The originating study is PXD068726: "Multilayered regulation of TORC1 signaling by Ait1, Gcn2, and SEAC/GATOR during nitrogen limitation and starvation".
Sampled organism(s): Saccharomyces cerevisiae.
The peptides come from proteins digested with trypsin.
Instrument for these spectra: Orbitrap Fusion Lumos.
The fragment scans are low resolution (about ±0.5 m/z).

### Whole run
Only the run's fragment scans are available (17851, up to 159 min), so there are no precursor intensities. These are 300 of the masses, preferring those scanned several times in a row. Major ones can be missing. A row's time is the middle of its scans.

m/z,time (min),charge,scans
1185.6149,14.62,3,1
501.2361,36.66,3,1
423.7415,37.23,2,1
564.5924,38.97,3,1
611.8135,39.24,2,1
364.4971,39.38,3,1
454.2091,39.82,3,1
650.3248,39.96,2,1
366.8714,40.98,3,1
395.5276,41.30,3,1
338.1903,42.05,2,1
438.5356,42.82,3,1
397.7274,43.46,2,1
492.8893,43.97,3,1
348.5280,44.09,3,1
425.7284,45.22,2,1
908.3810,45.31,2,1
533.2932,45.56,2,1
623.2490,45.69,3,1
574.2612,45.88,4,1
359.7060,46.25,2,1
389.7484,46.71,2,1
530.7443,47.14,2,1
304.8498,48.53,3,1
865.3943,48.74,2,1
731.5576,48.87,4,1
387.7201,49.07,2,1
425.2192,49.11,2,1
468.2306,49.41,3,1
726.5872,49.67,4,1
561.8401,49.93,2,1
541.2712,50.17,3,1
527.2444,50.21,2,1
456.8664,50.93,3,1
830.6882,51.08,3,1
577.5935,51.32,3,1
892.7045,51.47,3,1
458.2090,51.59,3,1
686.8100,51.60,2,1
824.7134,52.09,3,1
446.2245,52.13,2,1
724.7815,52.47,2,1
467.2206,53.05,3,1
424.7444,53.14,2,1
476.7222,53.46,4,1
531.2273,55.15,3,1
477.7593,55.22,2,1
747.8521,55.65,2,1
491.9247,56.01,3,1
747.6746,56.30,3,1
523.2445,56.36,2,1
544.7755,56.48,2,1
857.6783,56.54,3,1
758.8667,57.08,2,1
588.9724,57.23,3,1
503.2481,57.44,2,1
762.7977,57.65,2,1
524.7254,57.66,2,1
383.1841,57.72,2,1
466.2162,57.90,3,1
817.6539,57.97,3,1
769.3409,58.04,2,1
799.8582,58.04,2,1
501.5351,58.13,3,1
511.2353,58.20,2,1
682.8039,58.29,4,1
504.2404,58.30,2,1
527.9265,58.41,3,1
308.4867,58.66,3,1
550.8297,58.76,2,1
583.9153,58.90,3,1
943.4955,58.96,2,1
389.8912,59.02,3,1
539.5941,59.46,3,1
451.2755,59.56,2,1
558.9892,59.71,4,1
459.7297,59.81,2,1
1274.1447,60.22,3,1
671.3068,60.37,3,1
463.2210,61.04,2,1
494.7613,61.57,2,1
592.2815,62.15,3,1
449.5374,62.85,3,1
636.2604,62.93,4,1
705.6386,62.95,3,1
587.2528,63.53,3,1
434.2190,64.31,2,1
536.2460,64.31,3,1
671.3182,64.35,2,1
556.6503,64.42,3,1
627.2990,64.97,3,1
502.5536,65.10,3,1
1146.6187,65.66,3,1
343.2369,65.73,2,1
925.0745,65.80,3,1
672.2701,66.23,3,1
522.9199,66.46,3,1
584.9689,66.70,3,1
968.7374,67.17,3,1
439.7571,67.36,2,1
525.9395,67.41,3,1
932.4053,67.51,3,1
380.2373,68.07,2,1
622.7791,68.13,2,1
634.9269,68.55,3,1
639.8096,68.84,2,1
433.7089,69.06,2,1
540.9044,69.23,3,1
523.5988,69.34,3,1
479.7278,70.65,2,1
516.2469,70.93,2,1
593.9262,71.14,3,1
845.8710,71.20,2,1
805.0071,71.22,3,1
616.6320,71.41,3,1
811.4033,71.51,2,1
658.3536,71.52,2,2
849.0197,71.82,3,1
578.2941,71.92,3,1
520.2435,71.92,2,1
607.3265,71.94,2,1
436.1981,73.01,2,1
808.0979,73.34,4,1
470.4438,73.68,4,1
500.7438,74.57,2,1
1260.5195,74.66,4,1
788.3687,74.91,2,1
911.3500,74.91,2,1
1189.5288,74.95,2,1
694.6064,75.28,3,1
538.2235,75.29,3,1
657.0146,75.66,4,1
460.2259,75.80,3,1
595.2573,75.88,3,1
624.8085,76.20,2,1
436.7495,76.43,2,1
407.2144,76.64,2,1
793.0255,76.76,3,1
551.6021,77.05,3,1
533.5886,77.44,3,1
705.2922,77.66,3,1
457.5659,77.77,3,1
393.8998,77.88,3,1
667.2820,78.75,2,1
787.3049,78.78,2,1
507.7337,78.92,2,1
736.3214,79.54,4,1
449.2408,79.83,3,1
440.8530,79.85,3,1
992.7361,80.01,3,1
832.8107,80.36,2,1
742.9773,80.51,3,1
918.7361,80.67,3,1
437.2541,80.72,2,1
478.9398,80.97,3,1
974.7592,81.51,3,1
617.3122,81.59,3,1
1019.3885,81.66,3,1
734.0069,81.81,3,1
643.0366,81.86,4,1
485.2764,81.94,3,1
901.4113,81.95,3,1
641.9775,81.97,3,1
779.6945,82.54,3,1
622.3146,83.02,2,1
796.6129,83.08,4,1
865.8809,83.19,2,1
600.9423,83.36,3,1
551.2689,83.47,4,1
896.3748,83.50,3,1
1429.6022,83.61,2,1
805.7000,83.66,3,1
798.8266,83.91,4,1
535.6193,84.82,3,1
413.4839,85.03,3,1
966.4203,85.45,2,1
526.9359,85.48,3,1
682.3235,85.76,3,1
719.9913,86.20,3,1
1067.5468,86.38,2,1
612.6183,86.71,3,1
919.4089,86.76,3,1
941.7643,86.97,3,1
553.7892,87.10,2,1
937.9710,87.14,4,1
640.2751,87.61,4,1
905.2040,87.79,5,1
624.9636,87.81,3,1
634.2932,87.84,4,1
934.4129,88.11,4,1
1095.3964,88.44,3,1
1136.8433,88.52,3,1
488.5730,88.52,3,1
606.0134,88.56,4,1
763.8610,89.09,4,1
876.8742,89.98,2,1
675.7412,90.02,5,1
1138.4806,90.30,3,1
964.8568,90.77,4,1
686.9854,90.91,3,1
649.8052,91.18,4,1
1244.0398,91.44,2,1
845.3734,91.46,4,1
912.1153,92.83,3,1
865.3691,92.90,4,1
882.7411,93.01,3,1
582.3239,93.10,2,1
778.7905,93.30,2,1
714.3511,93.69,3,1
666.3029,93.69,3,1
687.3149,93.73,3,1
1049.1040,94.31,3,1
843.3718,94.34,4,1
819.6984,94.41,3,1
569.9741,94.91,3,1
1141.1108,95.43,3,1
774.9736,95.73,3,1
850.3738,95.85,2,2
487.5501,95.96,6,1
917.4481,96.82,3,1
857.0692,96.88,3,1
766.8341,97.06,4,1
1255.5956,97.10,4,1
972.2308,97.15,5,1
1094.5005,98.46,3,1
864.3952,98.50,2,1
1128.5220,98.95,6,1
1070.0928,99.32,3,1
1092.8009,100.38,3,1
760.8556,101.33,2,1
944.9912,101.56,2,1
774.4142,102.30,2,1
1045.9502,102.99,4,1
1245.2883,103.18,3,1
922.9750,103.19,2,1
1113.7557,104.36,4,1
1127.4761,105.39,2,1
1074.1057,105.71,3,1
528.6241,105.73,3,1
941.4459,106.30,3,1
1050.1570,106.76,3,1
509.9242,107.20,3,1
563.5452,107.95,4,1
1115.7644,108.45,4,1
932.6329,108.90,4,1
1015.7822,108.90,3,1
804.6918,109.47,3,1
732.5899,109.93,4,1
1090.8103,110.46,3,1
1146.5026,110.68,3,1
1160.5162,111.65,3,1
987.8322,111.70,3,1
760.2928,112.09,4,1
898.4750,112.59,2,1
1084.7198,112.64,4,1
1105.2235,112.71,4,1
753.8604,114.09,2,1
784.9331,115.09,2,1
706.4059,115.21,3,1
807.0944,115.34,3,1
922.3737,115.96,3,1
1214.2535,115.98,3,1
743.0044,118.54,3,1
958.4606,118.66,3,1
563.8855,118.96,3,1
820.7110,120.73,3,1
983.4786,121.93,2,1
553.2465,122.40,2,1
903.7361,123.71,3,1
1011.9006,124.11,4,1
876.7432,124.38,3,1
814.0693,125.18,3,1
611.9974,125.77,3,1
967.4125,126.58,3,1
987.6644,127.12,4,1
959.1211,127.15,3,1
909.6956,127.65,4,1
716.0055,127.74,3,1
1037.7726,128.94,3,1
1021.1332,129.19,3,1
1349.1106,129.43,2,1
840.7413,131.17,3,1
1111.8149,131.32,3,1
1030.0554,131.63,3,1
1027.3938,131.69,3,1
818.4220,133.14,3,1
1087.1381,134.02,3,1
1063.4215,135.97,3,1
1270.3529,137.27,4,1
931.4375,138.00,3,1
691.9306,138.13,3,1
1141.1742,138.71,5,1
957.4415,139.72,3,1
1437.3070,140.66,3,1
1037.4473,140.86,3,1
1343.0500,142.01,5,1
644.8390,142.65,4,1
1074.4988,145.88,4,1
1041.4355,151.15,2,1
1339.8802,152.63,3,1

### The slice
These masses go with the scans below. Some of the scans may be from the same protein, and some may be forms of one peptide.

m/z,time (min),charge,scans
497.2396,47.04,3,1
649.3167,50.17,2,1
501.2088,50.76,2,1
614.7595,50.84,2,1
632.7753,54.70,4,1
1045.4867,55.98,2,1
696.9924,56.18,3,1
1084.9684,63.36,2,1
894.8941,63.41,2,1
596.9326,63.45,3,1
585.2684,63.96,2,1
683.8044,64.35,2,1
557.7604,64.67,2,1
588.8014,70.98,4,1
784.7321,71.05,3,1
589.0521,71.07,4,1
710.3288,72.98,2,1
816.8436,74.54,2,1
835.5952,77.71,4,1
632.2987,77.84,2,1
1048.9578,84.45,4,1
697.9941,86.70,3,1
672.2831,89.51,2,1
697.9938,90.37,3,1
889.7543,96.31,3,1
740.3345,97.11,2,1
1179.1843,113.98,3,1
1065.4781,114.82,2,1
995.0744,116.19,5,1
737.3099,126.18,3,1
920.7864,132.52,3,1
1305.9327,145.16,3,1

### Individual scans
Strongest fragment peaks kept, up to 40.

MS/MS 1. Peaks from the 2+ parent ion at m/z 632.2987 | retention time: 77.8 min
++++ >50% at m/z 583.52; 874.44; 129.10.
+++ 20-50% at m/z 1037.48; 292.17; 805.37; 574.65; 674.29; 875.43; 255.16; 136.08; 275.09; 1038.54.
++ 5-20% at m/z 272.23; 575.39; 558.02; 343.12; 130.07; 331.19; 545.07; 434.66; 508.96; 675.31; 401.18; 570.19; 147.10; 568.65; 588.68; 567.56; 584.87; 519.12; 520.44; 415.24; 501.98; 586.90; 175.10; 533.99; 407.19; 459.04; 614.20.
What it could be:
  KYS(+79.97)MSTLTPR (prob. 99%)
Fragment assignments: 136.08 (imm(Y)), 175.10 (y1+), 255.16 (y2-NH3+), 272.23 (y2+), 275.09 (b2-NH3+), 292.17 (b2+), 459.04 (b3+), 583.52 (precursor-H3PO4++), 674.29 (y6+), 675.31 (y6+ 13C), 805.37 (y7+), 874.44 (y8-H3PO4+), 875.43 (y8-H3PO4+ 13C), 1037.48 (y9-H3PO4+), 1038.54 (y9-H3PO4+ 13C)

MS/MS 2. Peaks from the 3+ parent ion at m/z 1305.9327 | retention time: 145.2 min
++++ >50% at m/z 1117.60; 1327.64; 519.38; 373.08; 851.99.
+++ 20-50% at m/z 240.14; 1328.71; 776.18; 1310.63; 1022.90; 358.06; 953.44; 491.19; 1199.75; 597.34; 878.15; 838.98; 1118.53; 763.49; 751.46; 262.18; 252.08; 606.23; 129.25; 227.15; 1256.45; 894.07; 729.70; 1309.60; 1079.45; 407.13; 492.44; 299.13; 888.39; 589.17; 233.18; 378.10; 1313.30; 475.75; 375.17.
What it could be:
  EKS(+79.97)PIPEMPSWFSSTASQQLYNPYNTTNFVEDK (prob. 55%)
  EKSPIPEMPSWFSSTASQQLY(+79.97)NPYNTTNFVEDK (prob. 10%)
  EKSPIPEMPSWFSSTAS(+79.97)QQLYNPYNTTNFVEDK (prob. 10%)
  none of these (prob. 25%)
Same sequence; the site is what is uncertain.
Fragment assignments (first sequence): 240.14 (b2-H2O+), 262.18 (y2+), 407.13 (b3-H2O+), 589.17 (b10++), 751.46 (y6+), 763.49 (b7-H3PO4+), 953.44 (y8+), 1309.60 (y11-H2O+), 1310.63 (y11-NH3+), 1327.64 (y11+), 1328.71 (y11+ 13C)

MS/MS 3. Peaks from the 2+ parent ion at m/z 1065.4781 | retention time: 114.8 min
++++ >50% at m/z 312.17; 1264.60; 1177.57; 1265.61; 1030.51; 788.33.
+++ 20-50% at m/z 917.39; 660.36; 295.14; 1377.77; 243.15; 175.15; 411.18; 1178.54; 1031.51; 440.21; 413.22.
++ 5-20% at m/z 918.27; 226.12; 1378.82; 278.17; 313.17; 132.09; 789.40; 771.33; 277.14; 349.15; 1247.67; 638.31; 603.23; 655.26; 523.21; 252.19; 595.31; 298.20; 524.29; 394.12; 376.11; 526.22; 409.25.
What it could be:
  NQS(+79.97)VEDLSFLEQGYQHR (prob. 99%)
Fragment assignments: 175.15 (y1+), 226.12 (b2-NH3+), 243.15 (b2+), 295.14 (y2-NH3+), 312.17 (y2+ or b3-H3PO4+), 411.18 (b4-H3PO4+), 440.21 (y3+), 603.23 (y4+), 638.31 (b5+), 655.26 (b6-H3PO4+), 660.36 (y5+), 771.33 (y6-NH3+), 788.33 (y6+), 789.40 (y6+ 13C), 917.39 (y7+), 918.27 (y7+ 13C), 1030.51 (y8+), 1031.51 (y8+ 13C), 1177.57 (y9+), 1178.54 (y9+ 13C), 1247.67 (y10-NH3+), 1264.60 (y10+), 1265.61 (y10+ 13C), 1377.77 (y11+), 1378.82 (y11+ 13C)

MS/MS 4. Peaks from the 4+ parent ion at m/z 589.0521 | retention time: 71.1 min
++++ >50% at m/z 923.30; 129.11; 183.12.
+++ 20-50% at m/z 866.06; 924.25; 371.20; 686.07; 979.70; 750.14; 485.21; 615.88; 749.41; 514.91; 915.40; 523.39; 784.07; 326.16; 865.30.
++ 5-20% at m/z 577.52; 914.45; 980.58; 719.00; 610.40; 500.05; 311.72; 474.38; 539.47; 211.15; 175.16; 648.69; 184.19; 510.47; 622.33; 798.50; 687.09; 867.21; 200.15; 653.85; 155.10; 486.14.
What it could be:
  KAPIDYS(+79.97)PSRPLPNNHNPVR picked at isotope +1 (prob. 90%)
  KAPIDY(+79.97)SPSRPLPNNHNPVR picked at isotope +1 (prob. 5%)
Same sequence; the site is what is uncertain.
Fragment assignments (first sequence): 175.16 (y1+), 183.12 (b2-NH3+), 200.15 (b2+), 311.72 (y5++), 371.20 (y3+), 474.38 (y8++), 485.21 (y4+), 486.14 (y4+ 13C), 500.05 (y13+++), 622.33 (y5+), 686.07 (y17+++ or y18-H3PO4+++), 749.41 (y13++), 784.07 (y14-H3PO4++), 866.06 (b15++), 914.45 (y15++), 923.30 (y16-H3PO4++), 979.70 (y17-H3PO4++)

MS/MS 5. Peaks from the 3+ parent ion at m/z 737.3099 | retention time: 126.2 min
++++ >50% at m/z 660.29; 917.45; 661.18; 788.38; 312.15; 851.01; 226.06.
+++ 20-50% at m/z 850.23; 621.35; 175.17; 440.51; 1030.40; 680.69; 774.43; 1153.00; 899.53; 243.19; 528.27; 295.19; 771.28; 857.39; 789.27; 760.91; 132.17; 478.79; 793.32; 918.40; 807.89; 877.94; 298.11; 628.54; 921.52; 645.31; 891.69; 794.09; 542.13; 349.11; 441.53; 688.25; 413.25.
Relative to scan 3, the neutral mass is about 79.97 Da heavier. Recurring here: scan 3's b2+, y1+, y5+, y6+, y7+ and y8+.
What it could be:
  NQS(+79.97)VEDLS(+79.97)FLEQGYQHR (prob. 99%)
Fragment assignments: 175.17 (y1+), 226.06 (b2-NH3+), 243.19 (b2+), 312.15 (y2+), 542.13 (b9-H3PO4++), 660.29 (y5+), 788.38 (y6+), 789.27 (y6+ 13C), 917.45 (y7+), 918.40 (y7+ 13C), 1030.40 (y8+)

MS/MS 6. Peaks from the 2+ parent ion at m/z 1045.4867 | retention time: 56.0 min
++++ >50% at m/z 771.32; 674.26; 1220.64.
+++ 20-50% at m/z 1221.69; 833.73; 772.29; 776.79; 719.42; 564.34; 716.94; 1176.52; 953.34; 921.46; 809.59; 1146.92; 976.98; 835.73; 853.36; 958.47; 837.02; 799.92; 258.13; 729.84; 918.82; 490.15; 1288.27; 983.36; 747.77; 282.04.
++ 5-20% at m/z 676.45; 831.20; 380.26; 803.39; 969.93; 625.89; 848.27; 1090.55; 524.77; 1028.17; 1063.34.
What it could be:
  TRDSITSSSTTT(+79.97)PPSSQQK picked at isotope +1 (prob. 40%)
  TRDSITSSS(+79.97)TTTPPSSQQK picked at isotope +1 (prob. 10%)
  TRDSITSSST(+79.97)TTPPSSQQK picked at isotope +1 (prob. 10%)
  TRDSITSSSTT(+79.97)TPPSSQQK picked at isotope +1 (prob. 5%)
  none of these (prob. 35%)
Same sequence; the site is what is uncertain.
Fragment assignments (first sequence): 258.13 (b2+), 490.15 (y4+), 674.26 (y6+ or b6+), 771.32 (y7+), 772.29 (y7+ 13C), 831.20 (b8-NH3+), 848.27 (b8+), 1220.64 (b12-H3PO4+), 1221.69 (b12-H3PO4+ 13C)

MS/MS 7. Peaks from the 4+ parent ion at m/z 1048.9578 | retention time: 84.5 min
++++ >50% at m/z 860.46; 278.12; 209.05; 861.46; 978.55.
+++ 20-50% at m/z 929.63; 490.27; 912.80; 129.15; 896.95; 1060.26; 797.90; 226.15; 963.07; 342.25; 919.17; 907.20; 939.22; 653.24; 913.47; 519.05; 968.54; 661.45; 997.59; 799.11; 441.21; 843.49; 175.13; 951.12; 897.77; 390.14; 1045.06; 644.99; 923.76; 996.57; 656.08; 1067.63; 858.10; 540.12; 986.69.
What it could be:
  AHS(+79.97)PQTDLKDDHDESTPDPQSKS(+79.97)PNGSTSIPMIENEK (prob. 40%)
  AHS(+79.97)PQTDLKDDHDESTPDPQS(+79.97)KSPNGSTSIPMIENEK (prob. 10%)
  AHS(+79.97)PQTDLKDDHDEST(+79.97)PDPQSKSPNGSTSIPMIENEK (prob. 5%)
  AHS(+79.97)PQT(+79.97)DLKDDHDESTPDPQSKSPNGSTSIPMIENEK (prob. 5%)
  none of these (prob. 40%)
Same sequence; the site is what is uncertain.
Fragment assignments (first sequence): 209.05 (b2+), 278.12 (b3-H3PO4+), 390.14 (y3+), 519.05 (y4+), 644.99 (b11++), 653.24 (y12++), 860.46 (y7+), 861.46 (y7+ 13C), 929.63 (b16++), 986.69 (b18-H3PO4++), 1060.26 (y9+)

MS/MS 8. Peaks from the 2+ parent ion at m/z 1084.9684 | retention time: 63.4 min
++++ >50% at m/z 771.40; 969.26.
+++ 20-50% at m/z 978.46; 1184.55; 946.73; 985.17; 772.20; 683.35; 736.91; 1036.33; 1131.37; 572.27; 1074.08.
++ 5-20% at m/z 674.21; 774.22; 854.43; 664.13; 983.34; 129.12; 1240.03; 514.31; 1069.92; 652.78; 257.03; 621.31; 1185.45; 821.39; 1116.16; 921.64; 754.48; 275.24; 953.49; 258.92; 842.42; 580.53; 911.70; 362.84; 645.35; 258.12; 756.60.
What it could be:
  T(+79.97)RDSITSSSTTT(+79.97)PPSSQQK (prob. 25%)
  T(+79.97)RDSITSSS(+79.97)TTTPPSSQQK (prob. 5%)
  T(+79.97)RDSITS(+79.97)SSTTTPPSSQQK (prob. 5%)
  TRDS(+79.97)ITSSSTTT(+79.97)PPSSQQK (prob. 5%)
  none of these (prob. 60%)
Same sequence; the site is what is uncertain.
Fragment assignments (first sequence): 257.03 (y2-H2O+), 275.24 (y2+), 572.27 (y11-H3PO4++), 621.31 (y11++), 674.21 (y6+), 771.40 (y7+), 854.43 (y8-H3PO4+), 1116.16 (b10+)

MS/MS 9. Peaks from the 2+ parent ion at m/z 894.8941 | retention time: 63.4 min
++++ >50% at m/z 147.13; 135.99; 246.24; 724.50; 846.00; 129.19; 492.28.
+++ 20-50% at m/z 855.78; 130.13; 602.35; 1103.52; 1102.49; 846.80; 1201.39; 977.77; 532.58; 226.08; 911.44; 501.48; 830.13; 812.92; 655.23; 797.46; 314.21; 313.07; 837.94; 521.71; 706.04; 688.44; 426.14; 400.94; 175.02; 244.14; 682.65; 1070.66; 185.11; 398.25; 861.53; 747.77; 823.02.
What it could be:
  RSSIGS(+79.97)QDSSDVEDVK (prob. 55%)
  RSS(+79.97)IGSQDSSDVEDVK (prob. 15%)
  RS(+79.97)SIGSQDSSDVEDVK (prob. 15%)
  none of these (prob. 15%)
Same sequence; the site is what is uncertain.
Fragment assignments (first sequence): 129.19 (a1+), 147.13 (y1+), 226.08 (b2-H2O+), 244.14 (b2+), 246.24 (y2+), 313.07 (b3-H2O+), 314.21 (b3-NH3+), 426.14 (b4-H2O+), 501.48 (b5+), 724.50 (y14-H3PO4++), 846.00 (precursor-H3PO4++), 861.53 (y8-NH3+), 911.44 (b8+), 1102.49 (b11-H3PO4+)

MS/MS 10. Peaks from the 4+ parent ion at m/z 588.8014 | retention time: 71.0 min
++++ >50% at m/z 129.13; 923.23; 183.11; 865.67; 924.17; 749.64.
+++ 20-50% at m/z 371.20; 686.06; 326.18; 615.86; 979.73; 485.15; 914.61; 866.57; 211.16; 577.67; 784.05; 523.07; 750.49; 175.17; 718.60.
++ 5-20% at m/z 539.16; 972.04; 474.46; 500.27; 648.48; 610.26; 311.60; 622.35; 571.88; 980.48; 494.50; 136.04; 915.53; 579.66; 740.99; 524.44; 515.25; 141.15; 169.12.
What it could be:
  KAPIDYS(+79.97)PSRPLPNNHNPVR (prob. 80%)
  KAPIDY(+79.97)SPSRPLPNNHNPVR (prob. 15%)
Same sequence; the site is what is uncertain.
Fragment assignments (first sequence): 136.04 (imm(Y)), 175.17 (y1+), 183.11 (b2-NH3+), 311.60 (y5++), 371.20 (y3+), 474.46 (y8++), 485.15 (y4+), 500.27 (y13+++), 579.66 (y10++), 610.26 (y15+++), 615.86 (y16-H3PO4+++), 622.35 (y5+), 648.48 (y16+++ or y11-H2O++), 686.06 (y17+++), 718.60 (y18+++), 749.64 (y13++), 784.05 (y14-H3PO4++), 865.67 (b15++ or y15-H3PO4++), 914.61 (y15++), 923.23 (y16-H3PO4++), 972.04 (y16++), 979.73 (y17-H3PO4++)

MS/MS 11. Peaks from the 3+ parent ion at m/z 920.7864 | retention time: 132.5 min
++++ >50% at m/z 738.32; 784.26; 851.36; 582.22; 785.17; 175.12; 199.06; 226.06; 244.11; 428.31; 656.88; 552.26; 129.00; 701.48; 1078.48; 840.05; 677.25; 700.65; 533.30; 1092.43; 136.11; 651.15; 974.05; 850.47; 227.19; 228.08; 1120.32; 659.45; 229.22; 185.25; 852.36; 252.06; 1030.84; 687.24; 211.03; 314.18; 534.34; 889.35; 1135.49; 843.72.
What it could be:
  IISSANFNSNS(+79.97)PLQQNLLSNSFQR picked at isotope +1 (prob. 40%)
  IISS(+79.97)ANFNSNSPLQQNLLSNSFQR picked at isotope +1 (prob. 20%)
  IIS(+79.97)SANFNSNSPLQQNLLSNSFQR picked at isotope +1 (prob. 15%)
  IISSANFNS(+79.97)NSPLQQNLLSNSFQR picked at isotope +1 (prob. 10%)
Same sequence; the site is what is uncertain.
Fragment assignments (first sequence): 175.12 (y1+), 199.06 (a2+), 314.18 (b3+), 651.15 (y5+), 656.88 (b12++), 738.32 (y6+), 851.36 (y7+), 852.36 (y7+ 13C), 889.35 (b16-H2O++), 1078.48 (y9+)

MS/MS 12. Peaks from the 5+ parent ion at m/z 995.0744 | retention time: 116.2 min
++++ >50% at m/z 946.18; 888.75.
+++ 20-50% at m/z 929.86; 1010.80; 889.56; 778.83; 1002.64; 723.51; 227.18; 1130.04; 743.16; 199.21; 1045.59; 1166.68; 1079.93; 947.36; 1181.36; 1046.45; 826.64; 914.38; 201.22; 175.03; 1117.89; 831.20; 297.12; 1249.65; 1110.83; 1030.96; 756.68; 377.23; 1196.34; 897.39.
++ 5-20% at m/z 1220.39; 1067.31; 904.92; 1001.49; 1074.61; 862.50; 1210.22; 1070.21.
What it could be: unknown

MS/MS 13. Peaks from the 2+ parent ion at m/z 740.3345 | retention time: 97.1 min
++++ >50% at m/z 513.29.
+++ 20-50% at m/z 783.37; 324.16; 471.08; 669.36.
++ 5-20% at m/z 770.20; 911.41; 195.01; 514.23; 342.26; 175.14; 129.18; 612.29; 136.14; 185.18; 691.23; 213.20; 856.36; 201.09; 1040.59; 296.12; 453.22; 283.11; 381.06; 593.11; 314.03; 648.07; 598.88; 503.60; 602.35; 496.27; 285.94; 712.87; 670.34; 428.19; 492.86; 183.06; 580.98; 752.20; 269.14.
What it could be:
  (+42.01)-S(+79.97)TEEQNGVPLQR (prob. 60%)
  (+42.01)-ST(+79.97)EEQNGVPLQR (prob. 40%)
Same sequence; the site is what is uncertain.
Fragment assignments (first sequence): 175.14 (y1+), 213.20 (b2-H3PO4+), 283.11 (a2+), 342.26 (b3-H3PO4+), 471.08 (b4-H3PO4+), 496.27 (y4-NH3+), 513.29 (y4+), 514.23 (y4+ 13C), 612.29 (y5+), 669.36 (y6+), 670.34 (y6+ 13C), 691.23 (precursor-H3PO4++), 770.20 (b7-H3PO4+), 783.37 (y7+), 911.41 (y8+), 1040.59 (y9+)

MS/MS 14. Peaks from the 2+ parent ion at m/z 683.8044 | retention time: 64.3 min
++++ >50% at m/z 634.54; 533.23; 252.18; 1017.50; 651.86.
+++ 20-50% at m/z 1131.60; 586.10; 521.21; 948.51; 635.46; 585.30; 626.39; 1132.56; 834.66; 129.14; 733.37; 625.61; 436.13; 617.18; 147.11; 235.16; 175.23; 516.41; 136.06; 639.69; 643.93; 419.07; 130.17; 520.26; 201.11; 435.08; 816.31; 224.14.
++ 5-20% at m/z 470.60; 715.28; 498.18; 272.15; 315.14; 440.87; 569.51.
What it could be:
  HNS(+79.97)NTVTPNFR (prob. 90%)
  HNSNT(+79.97)VTPNFR (prob. 5%)
Same sequence; the site is what is uncertain.
Fragment assignments (first sequence): 175.23 (y1+), 224.14 (a2+), 235.16 (b2-NH3+), 252.18 (b2+), 419.07 (b3+), 435.08 (b4-H3PO4+), 436.13 (y3+), 516.41 (y4-NH3+ or b4-NH3+), 533.23 (b4+ or y4+), 634.54 (y5+), 715.28 (b6-H2O+), 733.37 (y6+ or b6+), 816.31 (b7-H2O+), 834.66 (y7+), 948.51 (y8+), 1017.50 (y9-H3PO4+), 1131.60 (y10-H3PO4+), 1132.56 (y10-H3PO4+ 13C)

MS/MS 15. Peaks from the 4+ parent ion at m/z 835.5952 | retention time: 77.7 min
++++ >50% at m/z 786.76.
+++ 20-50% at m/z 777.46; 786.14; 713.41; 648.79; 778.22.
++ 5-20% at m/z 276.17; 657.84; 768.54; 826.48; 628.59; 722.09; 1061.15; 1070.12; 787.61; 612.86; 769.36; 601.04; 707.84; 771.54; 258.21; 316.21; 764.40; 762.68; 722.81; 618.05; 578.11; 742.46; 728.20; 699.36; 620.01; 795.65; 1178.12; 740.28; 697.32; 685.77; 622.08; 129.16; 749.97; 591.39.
What it could be: unassigned

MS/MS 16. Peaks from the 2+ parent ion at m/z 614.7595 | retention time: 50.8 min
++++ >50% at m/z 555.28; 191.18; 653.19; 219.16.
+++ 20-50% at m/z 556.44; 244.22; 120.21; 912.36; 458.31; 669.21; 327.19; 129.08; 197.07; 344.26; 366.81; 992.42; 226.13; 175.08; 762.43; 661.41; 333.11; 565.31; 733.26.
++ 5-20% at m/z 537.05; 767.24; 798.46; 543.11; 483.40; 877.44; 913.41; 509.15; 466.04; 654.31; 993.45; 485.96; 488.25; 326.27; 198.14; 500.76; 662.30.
What it could be:
  FANENPNS(+79.97)QK (prob. 99%)
Fragment assignments: 129.08 (y1-H2O+), 191.18 (a2+), 219.16 (b2+), 327.19 (y5++), 333.11 (b3+), 344.26 (y3-H3PO4+), 458.31 (y4-H3PO4+), 555.28 (y5-H3PO4+), 556.44 (y5-H3PO4+ 13C), 653.19 (y5+), 654.31 (y5+ 13C), 669.21 (y6-H3PO4+), 767.24 (y6+), 798.46 (y7-H3PO4+), 912.36 (y8-H3PO4+), 913.41 (y8-H3PO4+ 13C), 992.42 (y8-H2O+), 993.45 (y8-H2O+ 13C)

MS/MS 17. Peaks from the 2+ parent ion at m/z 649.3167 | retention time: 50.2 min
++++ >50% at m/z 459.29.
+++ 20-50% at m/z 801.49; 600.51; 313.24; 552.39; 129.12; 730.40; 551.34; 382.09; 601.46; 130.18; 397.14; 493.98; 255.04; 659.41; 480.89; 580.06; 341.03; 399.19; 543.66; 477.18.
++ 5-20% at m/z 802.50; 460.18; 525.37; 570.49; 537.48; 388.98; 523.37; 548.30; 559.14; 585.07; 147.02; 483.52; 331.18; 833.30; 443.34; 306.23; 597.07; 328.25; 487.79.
What it could be:
  S(+79.97)GSNAAASLPSKK (prob. 50%)
  SGS(+79.97)NAAASLPSKK (prob. 50%)
Same sequence; the site is what is uncertain.
Fragment assignments (first sequence): 129.12 (y1-H2O+), 147.02 (y1+), 328.25 (b4-H3PO4+), 399.19 (b5-H3PO4+), 459.29 (y4+), 460.18 (y4+ 13C), 493.98 (y10++), 537.48 (y11++), 600.51 (precursor-H3PO4++), 659.41 (y6+), 730.40 (y7+), 801.49 (y8+), 802.50 (y8+ 13C)

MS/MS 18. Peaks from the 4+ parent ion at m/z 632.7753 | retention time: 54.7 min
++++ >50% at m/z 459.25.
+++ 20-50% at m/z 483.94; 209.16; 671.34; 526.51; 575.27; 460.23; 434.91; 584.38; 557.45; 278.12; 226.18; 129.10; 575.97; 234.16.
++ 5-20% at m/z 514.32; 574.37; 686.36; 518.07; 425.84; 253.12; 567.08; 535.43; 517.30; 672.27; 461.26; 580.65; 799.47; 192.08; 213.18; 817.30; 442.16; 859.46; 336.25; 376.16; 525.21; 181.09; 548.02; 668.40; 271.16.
What it could be:
  AHS(+79.97)PQTDLKDDHDESTPDPQSK (prob. 98%)
Fragment assignments: 129.10 (y1-H2O+), 181.09 (a2+), 209.16 (b2+), 234.16 (y2+), 278.12 (b3-H3PO4+), 336.25 (y6++), 376.16 (b3+), 459.25 (y4+), 460.23 (y4+ 13C), 574.37 (y5+), 671.34 (y6+), 672.27 (y6+ 13C), 817.30 (b7+), 859.46 (y8+)

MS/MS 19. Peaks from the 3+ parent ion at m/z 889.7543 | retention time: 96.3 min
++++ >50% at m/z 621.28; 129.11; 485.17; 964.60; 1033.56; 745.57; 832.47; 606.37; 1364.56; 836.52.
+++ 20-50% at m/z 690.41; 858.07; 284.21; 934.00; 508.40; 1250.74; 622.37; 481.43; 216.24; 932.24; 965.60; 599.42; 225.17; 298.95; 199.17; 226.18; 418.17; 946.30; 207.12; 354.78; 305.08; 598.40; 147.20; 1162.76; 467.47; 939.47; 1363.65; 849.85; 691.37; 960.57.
What it could be:
  S(+79.97)HTSLLSQQLQNSESNSFISNHK picked at isotope +1 (prob. 35%)
  SHTS(+79.97)LLSQQLQNSESNSFISNHK picked at isotope +1 (prob. 30%)
  SHT(+79.97)SLLSQQLQNSESNSFISNHK picked at isotope +1 (prob. 25%)
  SHTSLLS(+79.97)QQLQNSESNSFISNHK picked at isotope +1 (prob. 10%)
Same sequence; the site is what is uncertain.
Fragment assignments (first sequence): 129.11 (y1-H2O+), 147.20 (y1+), 207.12 (b2-H3PO4+), 284.21 (y2+), 305.08 (b2+), 354.78 (b7-H3PO4++), 485.17 (y4+), 598.40 (y5+), 606.37 (b5+), 621.28 (y16+++ or b6-H3PO4+), 745.57 (y6+), 832.47 (y7+), 836.52 (b8-H3PO4+), 946.30 (y8+), 964.60 (b9-H3PO4+), 965.60 (b9-H3PO4+ 13C), 1033.56 (y9+), 1162.76 (y10+), 1363.65 (y12+)

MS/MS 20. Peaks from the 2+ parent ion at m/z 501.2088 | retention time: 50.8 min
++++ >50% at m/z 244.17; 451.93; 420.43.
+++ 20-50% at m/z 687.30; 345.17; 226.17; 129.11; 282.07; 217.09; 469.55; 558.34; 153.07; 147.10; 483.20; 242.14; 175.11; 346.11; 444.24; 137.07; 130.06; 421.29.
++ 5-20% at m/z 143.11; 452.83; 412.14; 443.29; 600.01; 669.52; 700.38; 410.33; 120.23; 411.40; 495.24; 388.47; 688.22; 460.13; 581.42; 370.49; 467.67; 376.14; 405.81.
What it could be:
  S(+79.97)M(+15.99)ENVTPK (prob. 99%)
Fragment assignments: 129.11 (y1-H2O+), 147.10 (y1+), 217.09 (b2-H3PO4+), 226.17 (y2-H2O+), 244.17 (y2+), 345.17 (y3+), 444.24 (y4+), 451.93 (precursor-H3PO4++), 460.13 (b4-H3PO4+), 558.34 (y5+), 687.30 (y6+), 688.22 (y6+ 13C)

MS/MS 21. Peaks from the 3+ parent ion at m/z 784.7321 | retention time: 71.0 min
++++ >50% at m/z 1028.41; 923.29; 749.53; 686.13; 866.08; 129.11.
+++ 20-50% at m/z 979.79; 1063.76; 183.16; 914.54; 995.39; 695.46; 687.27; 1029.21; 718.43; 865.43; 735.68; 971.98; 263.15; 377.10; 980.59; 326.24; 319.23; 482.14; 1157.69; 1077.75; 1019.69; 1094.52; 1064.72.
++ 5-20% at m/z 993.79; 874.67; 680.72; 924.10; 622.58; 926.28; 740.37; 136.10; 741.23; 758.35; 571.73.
What it could be:
  KAPIDYS(+79.97)PSRPLPNNHNPVR (prob. 55%)
  KAPIDYSPS(+79.97)RPLPNNHNPVR (prob. 30%)
  none of these (prob. 15%)
Same sequence; the site is what is uncertain.
Fragment assignments (first sequence): 136.10 (imm(Y)), 183.16 (b2-NH3+), 263.15 (b5++), 622.58 (y5+), 686.13 (y17+++), 718.43 (y6-H2O+ or y18+++), 740.37 (y13-H2O++), 749.53 (y13++), 866.08 (b15++), 914.54 (y15++), 923.29 (y16-H3PO4++), 971.98 (y16++), 979.79 (y17-H3PO4++), 1019.69 (y17-H2O++), 1028.41 (y17++), 1063.76 (y19-H3PO4++), 1157.69 (y10+)

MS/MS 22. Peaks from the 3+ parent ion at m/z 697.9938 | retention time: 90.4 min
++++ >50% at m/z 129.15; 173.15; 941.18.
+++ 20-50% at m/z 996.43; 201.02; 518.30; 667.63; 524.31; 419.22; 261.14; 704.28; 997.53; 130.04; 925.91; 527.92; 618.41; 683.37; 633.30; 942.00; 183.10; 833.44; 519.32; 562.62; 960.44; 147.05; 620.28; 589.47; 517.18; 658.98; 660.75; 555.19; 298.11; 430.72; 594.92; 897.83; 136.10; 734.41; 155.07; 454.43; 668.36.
What it could be:
  LSSDSTS(+79.97)PIKYEADVSAGGK (prob. 65%)
  LSSDS(+79.97)TSPIKYEADVSAGGK (prob. 15%)
  LSSDST(+79.97)SPIKYEADVSAGGK (prob. 10%)
  LSS(+79.97)DSTSPIKYEADVSAGGK (prob. 5%)
Same sequence; the site is what is uncertain.
Fragment assignments (first sequence): 129.15 (y1-H2O+), 136.10 (imm(Y)), 147.05 (y1+), 173.15 (a2+), 183.10 (b2-H2O+), 201.02 (b2+), 261.14 (y3+), 419.22 (y5+), 518.30 (y6+), 562.62 (y11++), 633.30 (y7+), 658.98 (y13-H2O++), 667.63 (y13++), 704.28 (y8+), 833.44 (y9+), 941.18 (y19-H3PO4++), 996.43 (y10+), 997.53 (y10+ 13C)

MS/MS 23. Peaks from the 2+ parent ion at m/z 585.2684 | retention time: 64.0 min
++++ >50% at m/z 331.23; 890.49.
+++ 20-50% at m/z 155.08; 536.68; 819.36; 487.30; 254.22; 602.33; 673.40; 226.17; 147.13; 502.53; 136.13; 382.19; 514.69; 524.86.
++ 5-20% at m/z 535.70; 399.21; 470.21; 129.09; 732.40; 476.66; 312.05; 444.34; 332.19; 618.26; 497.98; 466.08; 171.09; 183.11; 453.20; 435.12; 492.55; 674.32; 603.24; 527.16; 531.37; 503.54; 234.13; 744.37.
What it could be:
  SGS(+79.97)NAAASLPSK (prob. 55%)
  S(+79.97)GSNAAASLPSK (prob. 40%)
Same sequence; the site is what is uncertain.
Fragment assignments (first sequence): 129.09 (y1-H2O+), 147.13 (y1+), 234.13 (y2+), 312.05 (b3+), 331.23 (y3+), 399.21 (b5-H3PO4+), 444.34 (y4+), 470.21 (b6-H3PO4+), 531.37 (y5+), 536.68 (precursor-H3PO4++), 602.33 (y6+), 603.24 (y6+ 13C), 673.40 (y7+), 674.32 (y7+ 13C), 744.37 (y8+)

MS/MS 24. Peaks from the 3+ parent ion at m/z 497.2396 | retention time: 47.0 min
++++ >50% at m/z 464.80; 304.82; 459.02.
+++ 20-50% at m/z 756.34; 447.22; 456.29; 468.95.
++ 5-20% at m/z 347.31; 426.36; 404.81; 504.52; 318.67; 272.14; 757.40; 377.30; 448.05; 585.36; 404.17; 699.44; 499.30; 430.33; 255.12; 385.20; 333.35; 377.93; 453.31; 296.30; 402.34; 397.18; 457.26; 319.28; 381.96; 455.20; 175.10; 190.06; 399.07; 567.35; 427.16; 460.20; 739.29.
What it could be:
  RSSVS(+79.97)HGNEAIPR (prob. 70%)
  RSS(+79.97)VSHGNEAIPR (prob. 15%)
  RS(+79.97)SVSHGNEAIPR (prob. 10%)
Same sequence; the site is what is uncertain.
Fragment assignments (first sequence): 175.10 (y1+), 255.12 (y2-NH3+), 272.14 (y2+), 318.67 (b6-H3PO4++), 347.31 (b7-H3PO4++), 385.20 (y3+), 404.17 (b8-H3PO4++), 430.33 (b4+), 447.22 (y8++), 453.31 (b8++), 456.29 (y4+), 457.26 (y4+ 13C), 464.80 (precursor-H3PO4+++), 468.95 (b9-H3PO4++), 499.30 (b5-H3PO4+), 504.52 (b10-H3PO4++), 567.35 (y5-H2O+), 585.36 (y5+), 699.44 (y6+), 739.29 (y7-NH3+), 756.34 (y7+), 757.40 (y7+ 13C)

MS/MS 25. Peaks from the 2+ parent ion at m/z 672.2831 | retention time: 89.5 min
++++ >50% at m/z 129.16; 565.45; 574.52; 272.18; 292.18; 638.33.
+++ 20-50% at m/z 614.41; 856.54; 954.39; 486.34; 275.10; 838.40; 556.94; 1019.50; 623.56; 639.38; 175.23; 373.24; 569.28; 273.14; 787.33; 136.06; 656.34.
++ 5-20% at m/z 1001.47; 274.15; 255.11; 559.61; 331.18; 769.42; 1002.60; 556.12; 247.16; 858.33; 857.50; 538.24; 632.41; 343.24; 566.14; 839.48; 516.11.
Compared with scan 1, this peptide measures about 79.97 Da heavier. Recurring here: scan 1's b2+, y1+ and y2+.
What it could be:
  KYS(+79.97)MST(+79.97)LTPR (prob. 65%)
  KYS(+79.97)MS(+79.97)TLTPR (prob. 20%)
  KYS(+79.97)MSTLT(+79.97)PR (prob. 5%)
Same sequence; the site is what is uncertain.
Fragment assignments (first sequence): 136.06 (imm(Y)), 175.23 (y1+), 255.11 (y2-NH3+), 272.18 (y2+), 275.10 (b2-NH3+), 292.18 (b2+), 373.24 (y3+), 486.34 (y4+), 569.28 (y5-H3PO4+), 623.56 (precursor-H3PO4++), 656.34 (y6-H3PO4+), 858.33 (b6+), 954.39 (y8-H3PO4+)

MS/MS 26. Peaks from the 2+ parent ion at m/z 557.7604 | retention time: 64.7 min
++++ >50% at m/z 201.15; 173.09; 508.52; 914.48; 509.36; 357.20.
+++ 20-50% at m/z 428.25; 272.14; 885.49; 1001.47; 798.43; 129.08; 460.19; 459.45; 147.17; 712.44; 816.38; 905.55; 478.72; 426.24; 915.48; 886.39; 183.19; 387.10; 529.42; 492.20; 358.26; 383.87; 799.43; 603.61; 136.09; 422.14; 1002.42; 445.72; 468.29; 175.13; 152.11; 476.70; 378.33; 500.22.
What it could be:
  LSSDSTS(+79.97)PIK (prob. 85%)
  LSSDS(+79.97)TSPIK (prob. 10%)
Same sequence; the site is what is uncertain.
Fragment assignments (first sequence): 129.08 (y1-H2O+), 147.17 (y1+), 173.09 (a2+), 183.19 (b2-H2O+), 201.15 (b2+), 357.20 (y3+), 426.24 (y4-H3PO4+), 508.52 (precursor-H3PO4++), 712.44 (y6+), 816.38 (y8-H3PO4+), 914.48 (y8+), 915.48 (y8+ 13C), 1001.47 (y9+), 1002.42 (y9+ 13C)

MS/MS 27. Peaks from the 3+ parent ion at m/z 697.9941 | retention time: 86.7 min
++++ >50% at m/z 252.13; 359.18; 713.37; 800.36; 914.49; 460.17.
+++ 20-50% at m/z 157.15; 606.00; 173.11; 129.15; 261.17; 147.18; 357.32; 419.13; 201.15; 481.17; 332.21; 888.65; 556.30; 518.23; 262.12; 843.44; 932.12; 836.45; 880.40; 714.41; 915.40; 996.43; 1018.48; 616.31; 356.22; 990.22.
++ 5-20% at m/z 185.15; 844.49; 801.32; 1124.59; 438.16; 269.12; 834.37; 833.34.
What it could be:
  LSSDSTS(+79.97)PIKYEADVSAGGK (prob. 55%)
  LSS(+79.97)DSTSPIKYEADVSAGGK (prob. 15%)
  LSSDS(+79.97)TSPIKYEADVSAGGK (prob. 15%)
  LSSDST(+79.97)SPIKYEADVSAGGK (prob. 10%)
Same sequence; the site is what is uncertain.
Fragment assignments (first sequence): 129.15 (y1-H2O+), 147.18 (y1+), 173.11 (a2+), 201.15 (b2+), 261.17 (y3+), 332.21 (y4+), 419.13 (y5+), 518.23 (y6+), 616.31 (y7-NH3+), 833.34 (y9+), 836.45 (y16-H2O++), 990.22 (y19++), 996.43 (y10+), 1124.59 (y11+)

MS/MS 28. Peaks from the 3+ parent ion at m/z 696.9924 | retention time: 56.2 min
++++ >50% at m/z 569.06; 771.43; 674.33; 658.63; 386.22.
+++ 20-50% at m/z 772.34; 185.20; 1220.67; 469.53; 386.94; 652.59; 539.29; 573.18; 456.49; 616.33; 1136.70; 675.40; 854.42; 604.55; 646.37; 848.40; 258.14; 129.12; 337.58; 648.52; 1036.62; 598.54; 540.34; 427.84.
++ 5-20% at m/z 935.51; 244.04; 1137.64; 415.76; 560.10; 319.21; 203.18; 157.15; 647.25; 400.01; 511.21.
What it could be:
  TRDSITSSSTTT(+79.97)PPSSQQK (prob. 75%)
  none of these (prob. 25%)
Fragment assignments: 129.12 (y1-H2O+), 258.14 (b2+), 337.58 (b6++ or y6++), 386.22 (y7++ or y3-NH3+), 427.84 (y8-H3PO4++), 573.18 (b5+), 646.37 (a6+), 674.33 (y6+ or b6+), 771.43 (y7+), 772.34 (y7+ 13C), 848.40 (b8+), 854.42 (y8-H3PO4+), 935.51 (b9+), 1036.62 (b10+)

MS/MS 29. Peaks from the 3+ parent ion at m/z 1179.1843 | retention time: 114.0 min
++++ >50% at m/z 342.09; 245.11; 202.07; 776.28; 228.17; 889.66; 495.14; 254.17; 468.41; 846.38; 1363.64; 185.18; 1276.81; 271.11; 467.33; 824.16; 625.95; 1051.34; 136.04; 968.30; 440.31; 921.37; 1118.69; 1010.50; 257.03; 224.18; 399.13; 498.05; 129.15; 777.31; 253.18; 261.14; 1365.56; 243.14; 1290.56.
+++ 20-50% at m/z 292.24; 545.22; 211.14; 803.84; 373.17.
What it could be:
  NSSASTIAAANVDS(+79.97)DDDETNLSSAGGDITHDIYK picked at isotope +1 (prob. 30%)
  NSS(+79.97)ASTIAAANVDSDDDETNLSSAGGDITHDIYK picked at isotope +1 (prob. 25%)
  NSSAST(+79.97)IAAANVDSDDDETNLSSAGGDITHDIYK picked at isotope +1 (prob. 10%)
  NS(+79.97)SASTIAAANVDSDDDETNLSSAGGDITHDIYK picked at isotope +1 (prob. 10%)
  none of these (prob. 25%)
Same sequence; the site is what is uncertain.
Fragment assignments (first sequence): 129.15 (y1-H2O+), 136.04 (imm(Y)), 202.07 (b2+), 261.14 (a3+), 292.24 (y2-H2O+), 776.28 (y6+), 777.31 (y6+ 13C), 889.66 (y7+), 968.30 (y18++), 1118.69 (y10+), 1276.81 (y12+), 1363.64 (y13+)

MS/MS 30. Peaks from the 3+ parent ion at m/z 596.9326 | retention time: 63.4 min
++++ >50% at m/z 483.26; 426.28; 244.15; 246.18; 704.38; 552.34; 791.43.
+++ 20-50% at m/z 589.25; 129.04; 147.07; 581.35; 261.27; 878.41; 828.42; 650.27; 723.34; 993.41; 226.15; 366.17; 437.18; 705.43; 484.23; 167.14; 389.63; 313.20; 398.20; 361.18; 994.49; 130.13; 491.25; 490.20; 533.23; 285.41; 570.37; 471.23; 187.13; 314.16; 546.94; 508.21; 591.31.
What it could be:
  RSS(+79.97)IGSQDSSDVEDVK (prob. 60%)
  RS(+79.97)SIGSQDSSDVEDVK (prob. 30%)
  RSSIGS(+79.97)QDSSDVEDVK (prob. 5%)
Same sequence; the site is what is uncertain.
Fragment assignments (first sequence): 129.04 (a1+ or y1-H2O+), 147.07 (y1+), 226.15 (b2-H2O+), 244.15 (b2+), 246.18 (y2+), 313.20 (b3-H3PO4+), 361.18 (y3+), 426.28 (b4-H3PO4+), 483.26 (b5-H3PO4+), 484.23 (b5-H3PO4+ 13C), 490.20 (y4+), 570.37 (b6-H3PO4+), 581.35 (b5+), 589.25 (y5+), 591.31 (precursor-H2O+++), 650.27 (b12++ or b6-H2O+), 704.38 (y6+), 705.43 (y6+ 13C), 723.34 (b14-H3PO4++), 791.43 (y7+), 878.41 (y8+), 993.41 (y9+)

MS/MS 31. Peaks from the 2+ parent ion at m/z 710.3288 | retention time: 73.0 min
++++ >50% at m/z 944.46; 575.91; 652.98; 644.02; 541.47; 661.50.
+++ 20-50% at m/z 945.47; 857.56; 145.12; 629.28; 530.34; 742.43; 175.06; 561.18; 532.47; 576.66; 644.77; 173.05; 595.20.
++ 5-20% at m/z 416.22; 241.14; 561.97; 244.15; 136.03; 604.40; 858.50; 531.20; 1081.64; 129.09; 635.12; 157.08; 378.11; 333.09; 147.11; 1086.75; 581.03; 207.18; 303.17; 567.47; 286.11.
What it could be:
  NGS(+79.97)HSDLVNLQR (prob. 98%)
Fragment assignments: 157.08 (y1-H2O+), 175.06 (y1+), 241.14 (b3-H3PO4+), 286.11 (y2-NH3+), 303.17 (y2+), 378.11 (b4-H3PO4+), 416.22 (y3+), 530.34 (y4+), 531.20 (y4+ 13C), 532.47 (y9-H2O++), 541.47 (y9++), 575.91 (y10-H3PO4++), 604.40 (y11-H3PO4++), 629.28 (y5+), 661.50 (precursor-H3PO4++), 742.43 (y6+), 857.56 (y7+), 858.50 (y7+ 13C), 944.46 (y8+), 945.47 (y8+ 13C), 1081.64 (y9+)

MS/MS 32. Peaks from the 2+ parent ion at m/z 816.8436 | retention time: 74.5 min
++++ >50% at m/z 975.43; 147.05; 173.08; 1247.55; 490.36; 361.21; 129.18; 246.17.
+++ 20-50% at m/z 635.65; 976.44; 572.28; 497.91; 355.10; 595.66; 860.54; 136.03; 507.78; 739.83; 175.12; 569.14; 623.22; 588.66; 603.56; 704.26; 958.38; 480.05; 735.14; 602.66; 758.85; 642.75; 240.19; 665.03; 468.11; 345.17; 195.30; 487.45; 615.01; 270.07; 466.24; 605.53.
What it could be:
  SSIGSQDSS(+79.97)DVEDVK (prob. 55%)
  SSIGSQDS(+79.97)SDVEDVK (prob. 45%)
Same sequence; the site is what is uncertain.
Fragment assignments (first sequence): 129.18 (y1-H2O+), 147.05 (y1+ or a2+), 175.12 (b2+), 246.17 (y2+), 270.07 (b3-H2O+), 345.17 (b4+), 361.21 (y3+), 490.36 (y4+), 704.26 (y6+), 860.54 (y8-H3PO4+), 958.38 (y8+), 975.43 (y9-H3PO4+), 976.44 (y9-H3PO4+ 13C), 1247.55 (y12-H3PO4+)

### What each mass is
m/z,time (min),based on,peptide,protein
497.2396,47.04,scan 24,RSSVS(+79.97)HGNEAIPR (site uncertain),AVT4
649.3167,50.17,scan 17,S(+79.97)GSNAAASLPSKK (site uncertain),RPC82
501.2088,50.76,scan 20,S(+79.97)M(+15.99)ENVTPK,AVT4
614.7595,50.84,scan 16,FANENPNS(+79.97)QK,RFA1
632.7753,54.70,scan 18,AHS(+79.97)PQTDLKDDHDESTPDPQSK,NUP100
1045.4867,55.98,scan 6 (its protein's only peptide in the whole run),TRDSITSSSTTT(+79.97)PPSSQQK picked at isotope +1 (only a guess),"CTK3, if the peptide is right (rests on one peptide)"
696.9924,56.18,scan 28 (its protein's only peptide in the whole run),TRDSITSSSTTT(+79.97)PPSSQQK (uncertain),"CTK3, if the peptide is right (rests on one peptide)"
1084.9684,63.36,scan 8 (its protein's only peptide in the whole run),T(+79.97)RDSITSSSTTT(+79.97)PPSSQQK (only a guess),"CTK3, if the peptide is right (rests on one peptide)"
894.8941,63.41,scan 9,RSSIGS(+79.97)QDSSDVEDVK (site uncertain),SPG4
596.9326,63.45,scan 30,RSS(+79.97)IGSQDSSDVEDVK (site uncertain),SPG4
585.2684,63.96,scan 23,SGS(+79.97)NAAASLPSK (site uncertain),RPC82
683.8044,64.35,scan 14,HNS(+79.97)NTVTPNFR (site uncertain),GLN3
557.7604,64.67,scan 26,LSSDSTS(+79.97)PIK (site uncertain),GLN3
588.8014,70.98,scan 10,KAPIDYS(+79.97)PSRPLPNNHNPVR (site uncertain),RTK1
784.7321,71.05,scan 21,KAPIDYS(+79.97)PSRPLPNNHNPVR (site uncertain),RTK1
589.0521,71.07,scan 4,KAPIDYS(+79.97)PSRPLPNNHNPVR picked at isotope +1 (site uncertain),RTK1
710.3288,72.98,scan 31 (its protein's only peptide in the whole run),NGS(+79.97)HSDLVNLQR,NGR1 (rests on one peptide)
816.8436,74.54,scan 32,SSIGSQDSS(+79.97)DVEDVK (site uncertain),SPG4
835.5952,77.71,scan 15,unlabelled,-
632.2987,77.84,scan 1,KYS(+79.97)MSTLTPR,AVT4
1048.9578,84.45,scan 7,AHS(+79.97)PQTDLKDDHDESTPDPQSKS(+79.97)PNGSTSIPMIENEK (only a guess),"NUP100, if the peptide is right"
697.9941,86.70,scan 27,LSSDSTS(+79.97)PIKYEADVSAGGK (site uncertain),GLN3
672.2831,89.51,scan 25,KYS(+79.97)MST(+79.97)LTPR (site uncertain),AVT4
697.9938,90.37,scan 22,LSSDSTS(+79.97)PIKYEADVSAGGK (site uncertain),GLN3
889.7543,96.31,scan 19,S(+79.97)HTSLLSQQLQNSESNSFISNHK picked at isotope +1 (site uncertain),GLN3
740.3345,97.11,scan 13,(+42.01)-S(+79.97)TEEQNGVPLQR (site uncertain),MCK1
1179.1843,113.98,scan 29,NSSASTIAAANVDS(+79.97)DDDETNLSSAGGDITHDIYK picked at isotope +1 (only a guess),"AVT4, if the peptide is right"
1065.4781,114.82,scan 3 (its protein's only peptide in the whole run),NQS(+79.97)VEDLSFLEQGYQHR,STV1 (rests on one peptide)
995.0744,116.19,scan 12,unlabelled,-
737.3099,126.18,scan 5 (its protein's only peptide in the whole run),NQS(+79.97)VEDLS(+79.97)FLEQGYQHR,STV1 (rests on one peptide)
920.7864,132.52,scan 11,IISSANFNSNS(+79.97)PLQQNLLSNSFQR picked at isotope +1 (site uncertain),GLN3
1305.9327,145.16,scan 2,EKS(+79.97)PIPEMPSWFSSTASQQLYNPYNTTNFVEDK (uncertain),"RAD2, if the peptide is right"

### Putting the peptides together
- Scans 1, 20, 24 and 25: 3 peptides of Vacuolar amino acid transporter 4 (AVT4, P50944). These scans cover residues 46-55, 99-111 and 165-172 of its 713 residues. Scan 29 may belong here too.
- Scans 9, 30 and 32: 2 peptides of Stationary phase protein 4 (SPG4, Q04438). These scans cover residues 58-73 of its 115 residues.
- Scans 11, 14, 19, 22, 26 and 27: 5 peptides of Nitrogen regulatory protein GLN3 (GLN3, P18494). These scans cover residues 467-477, 542-565, 656-678 and 683-702 of its 730 residues.
- Scans 17 and 23: 2 peptides of DNA-directed RNA polymerase III subunit RPC3 (RPC82, P32349). These scans cover residues 392-404 of its 654 residues.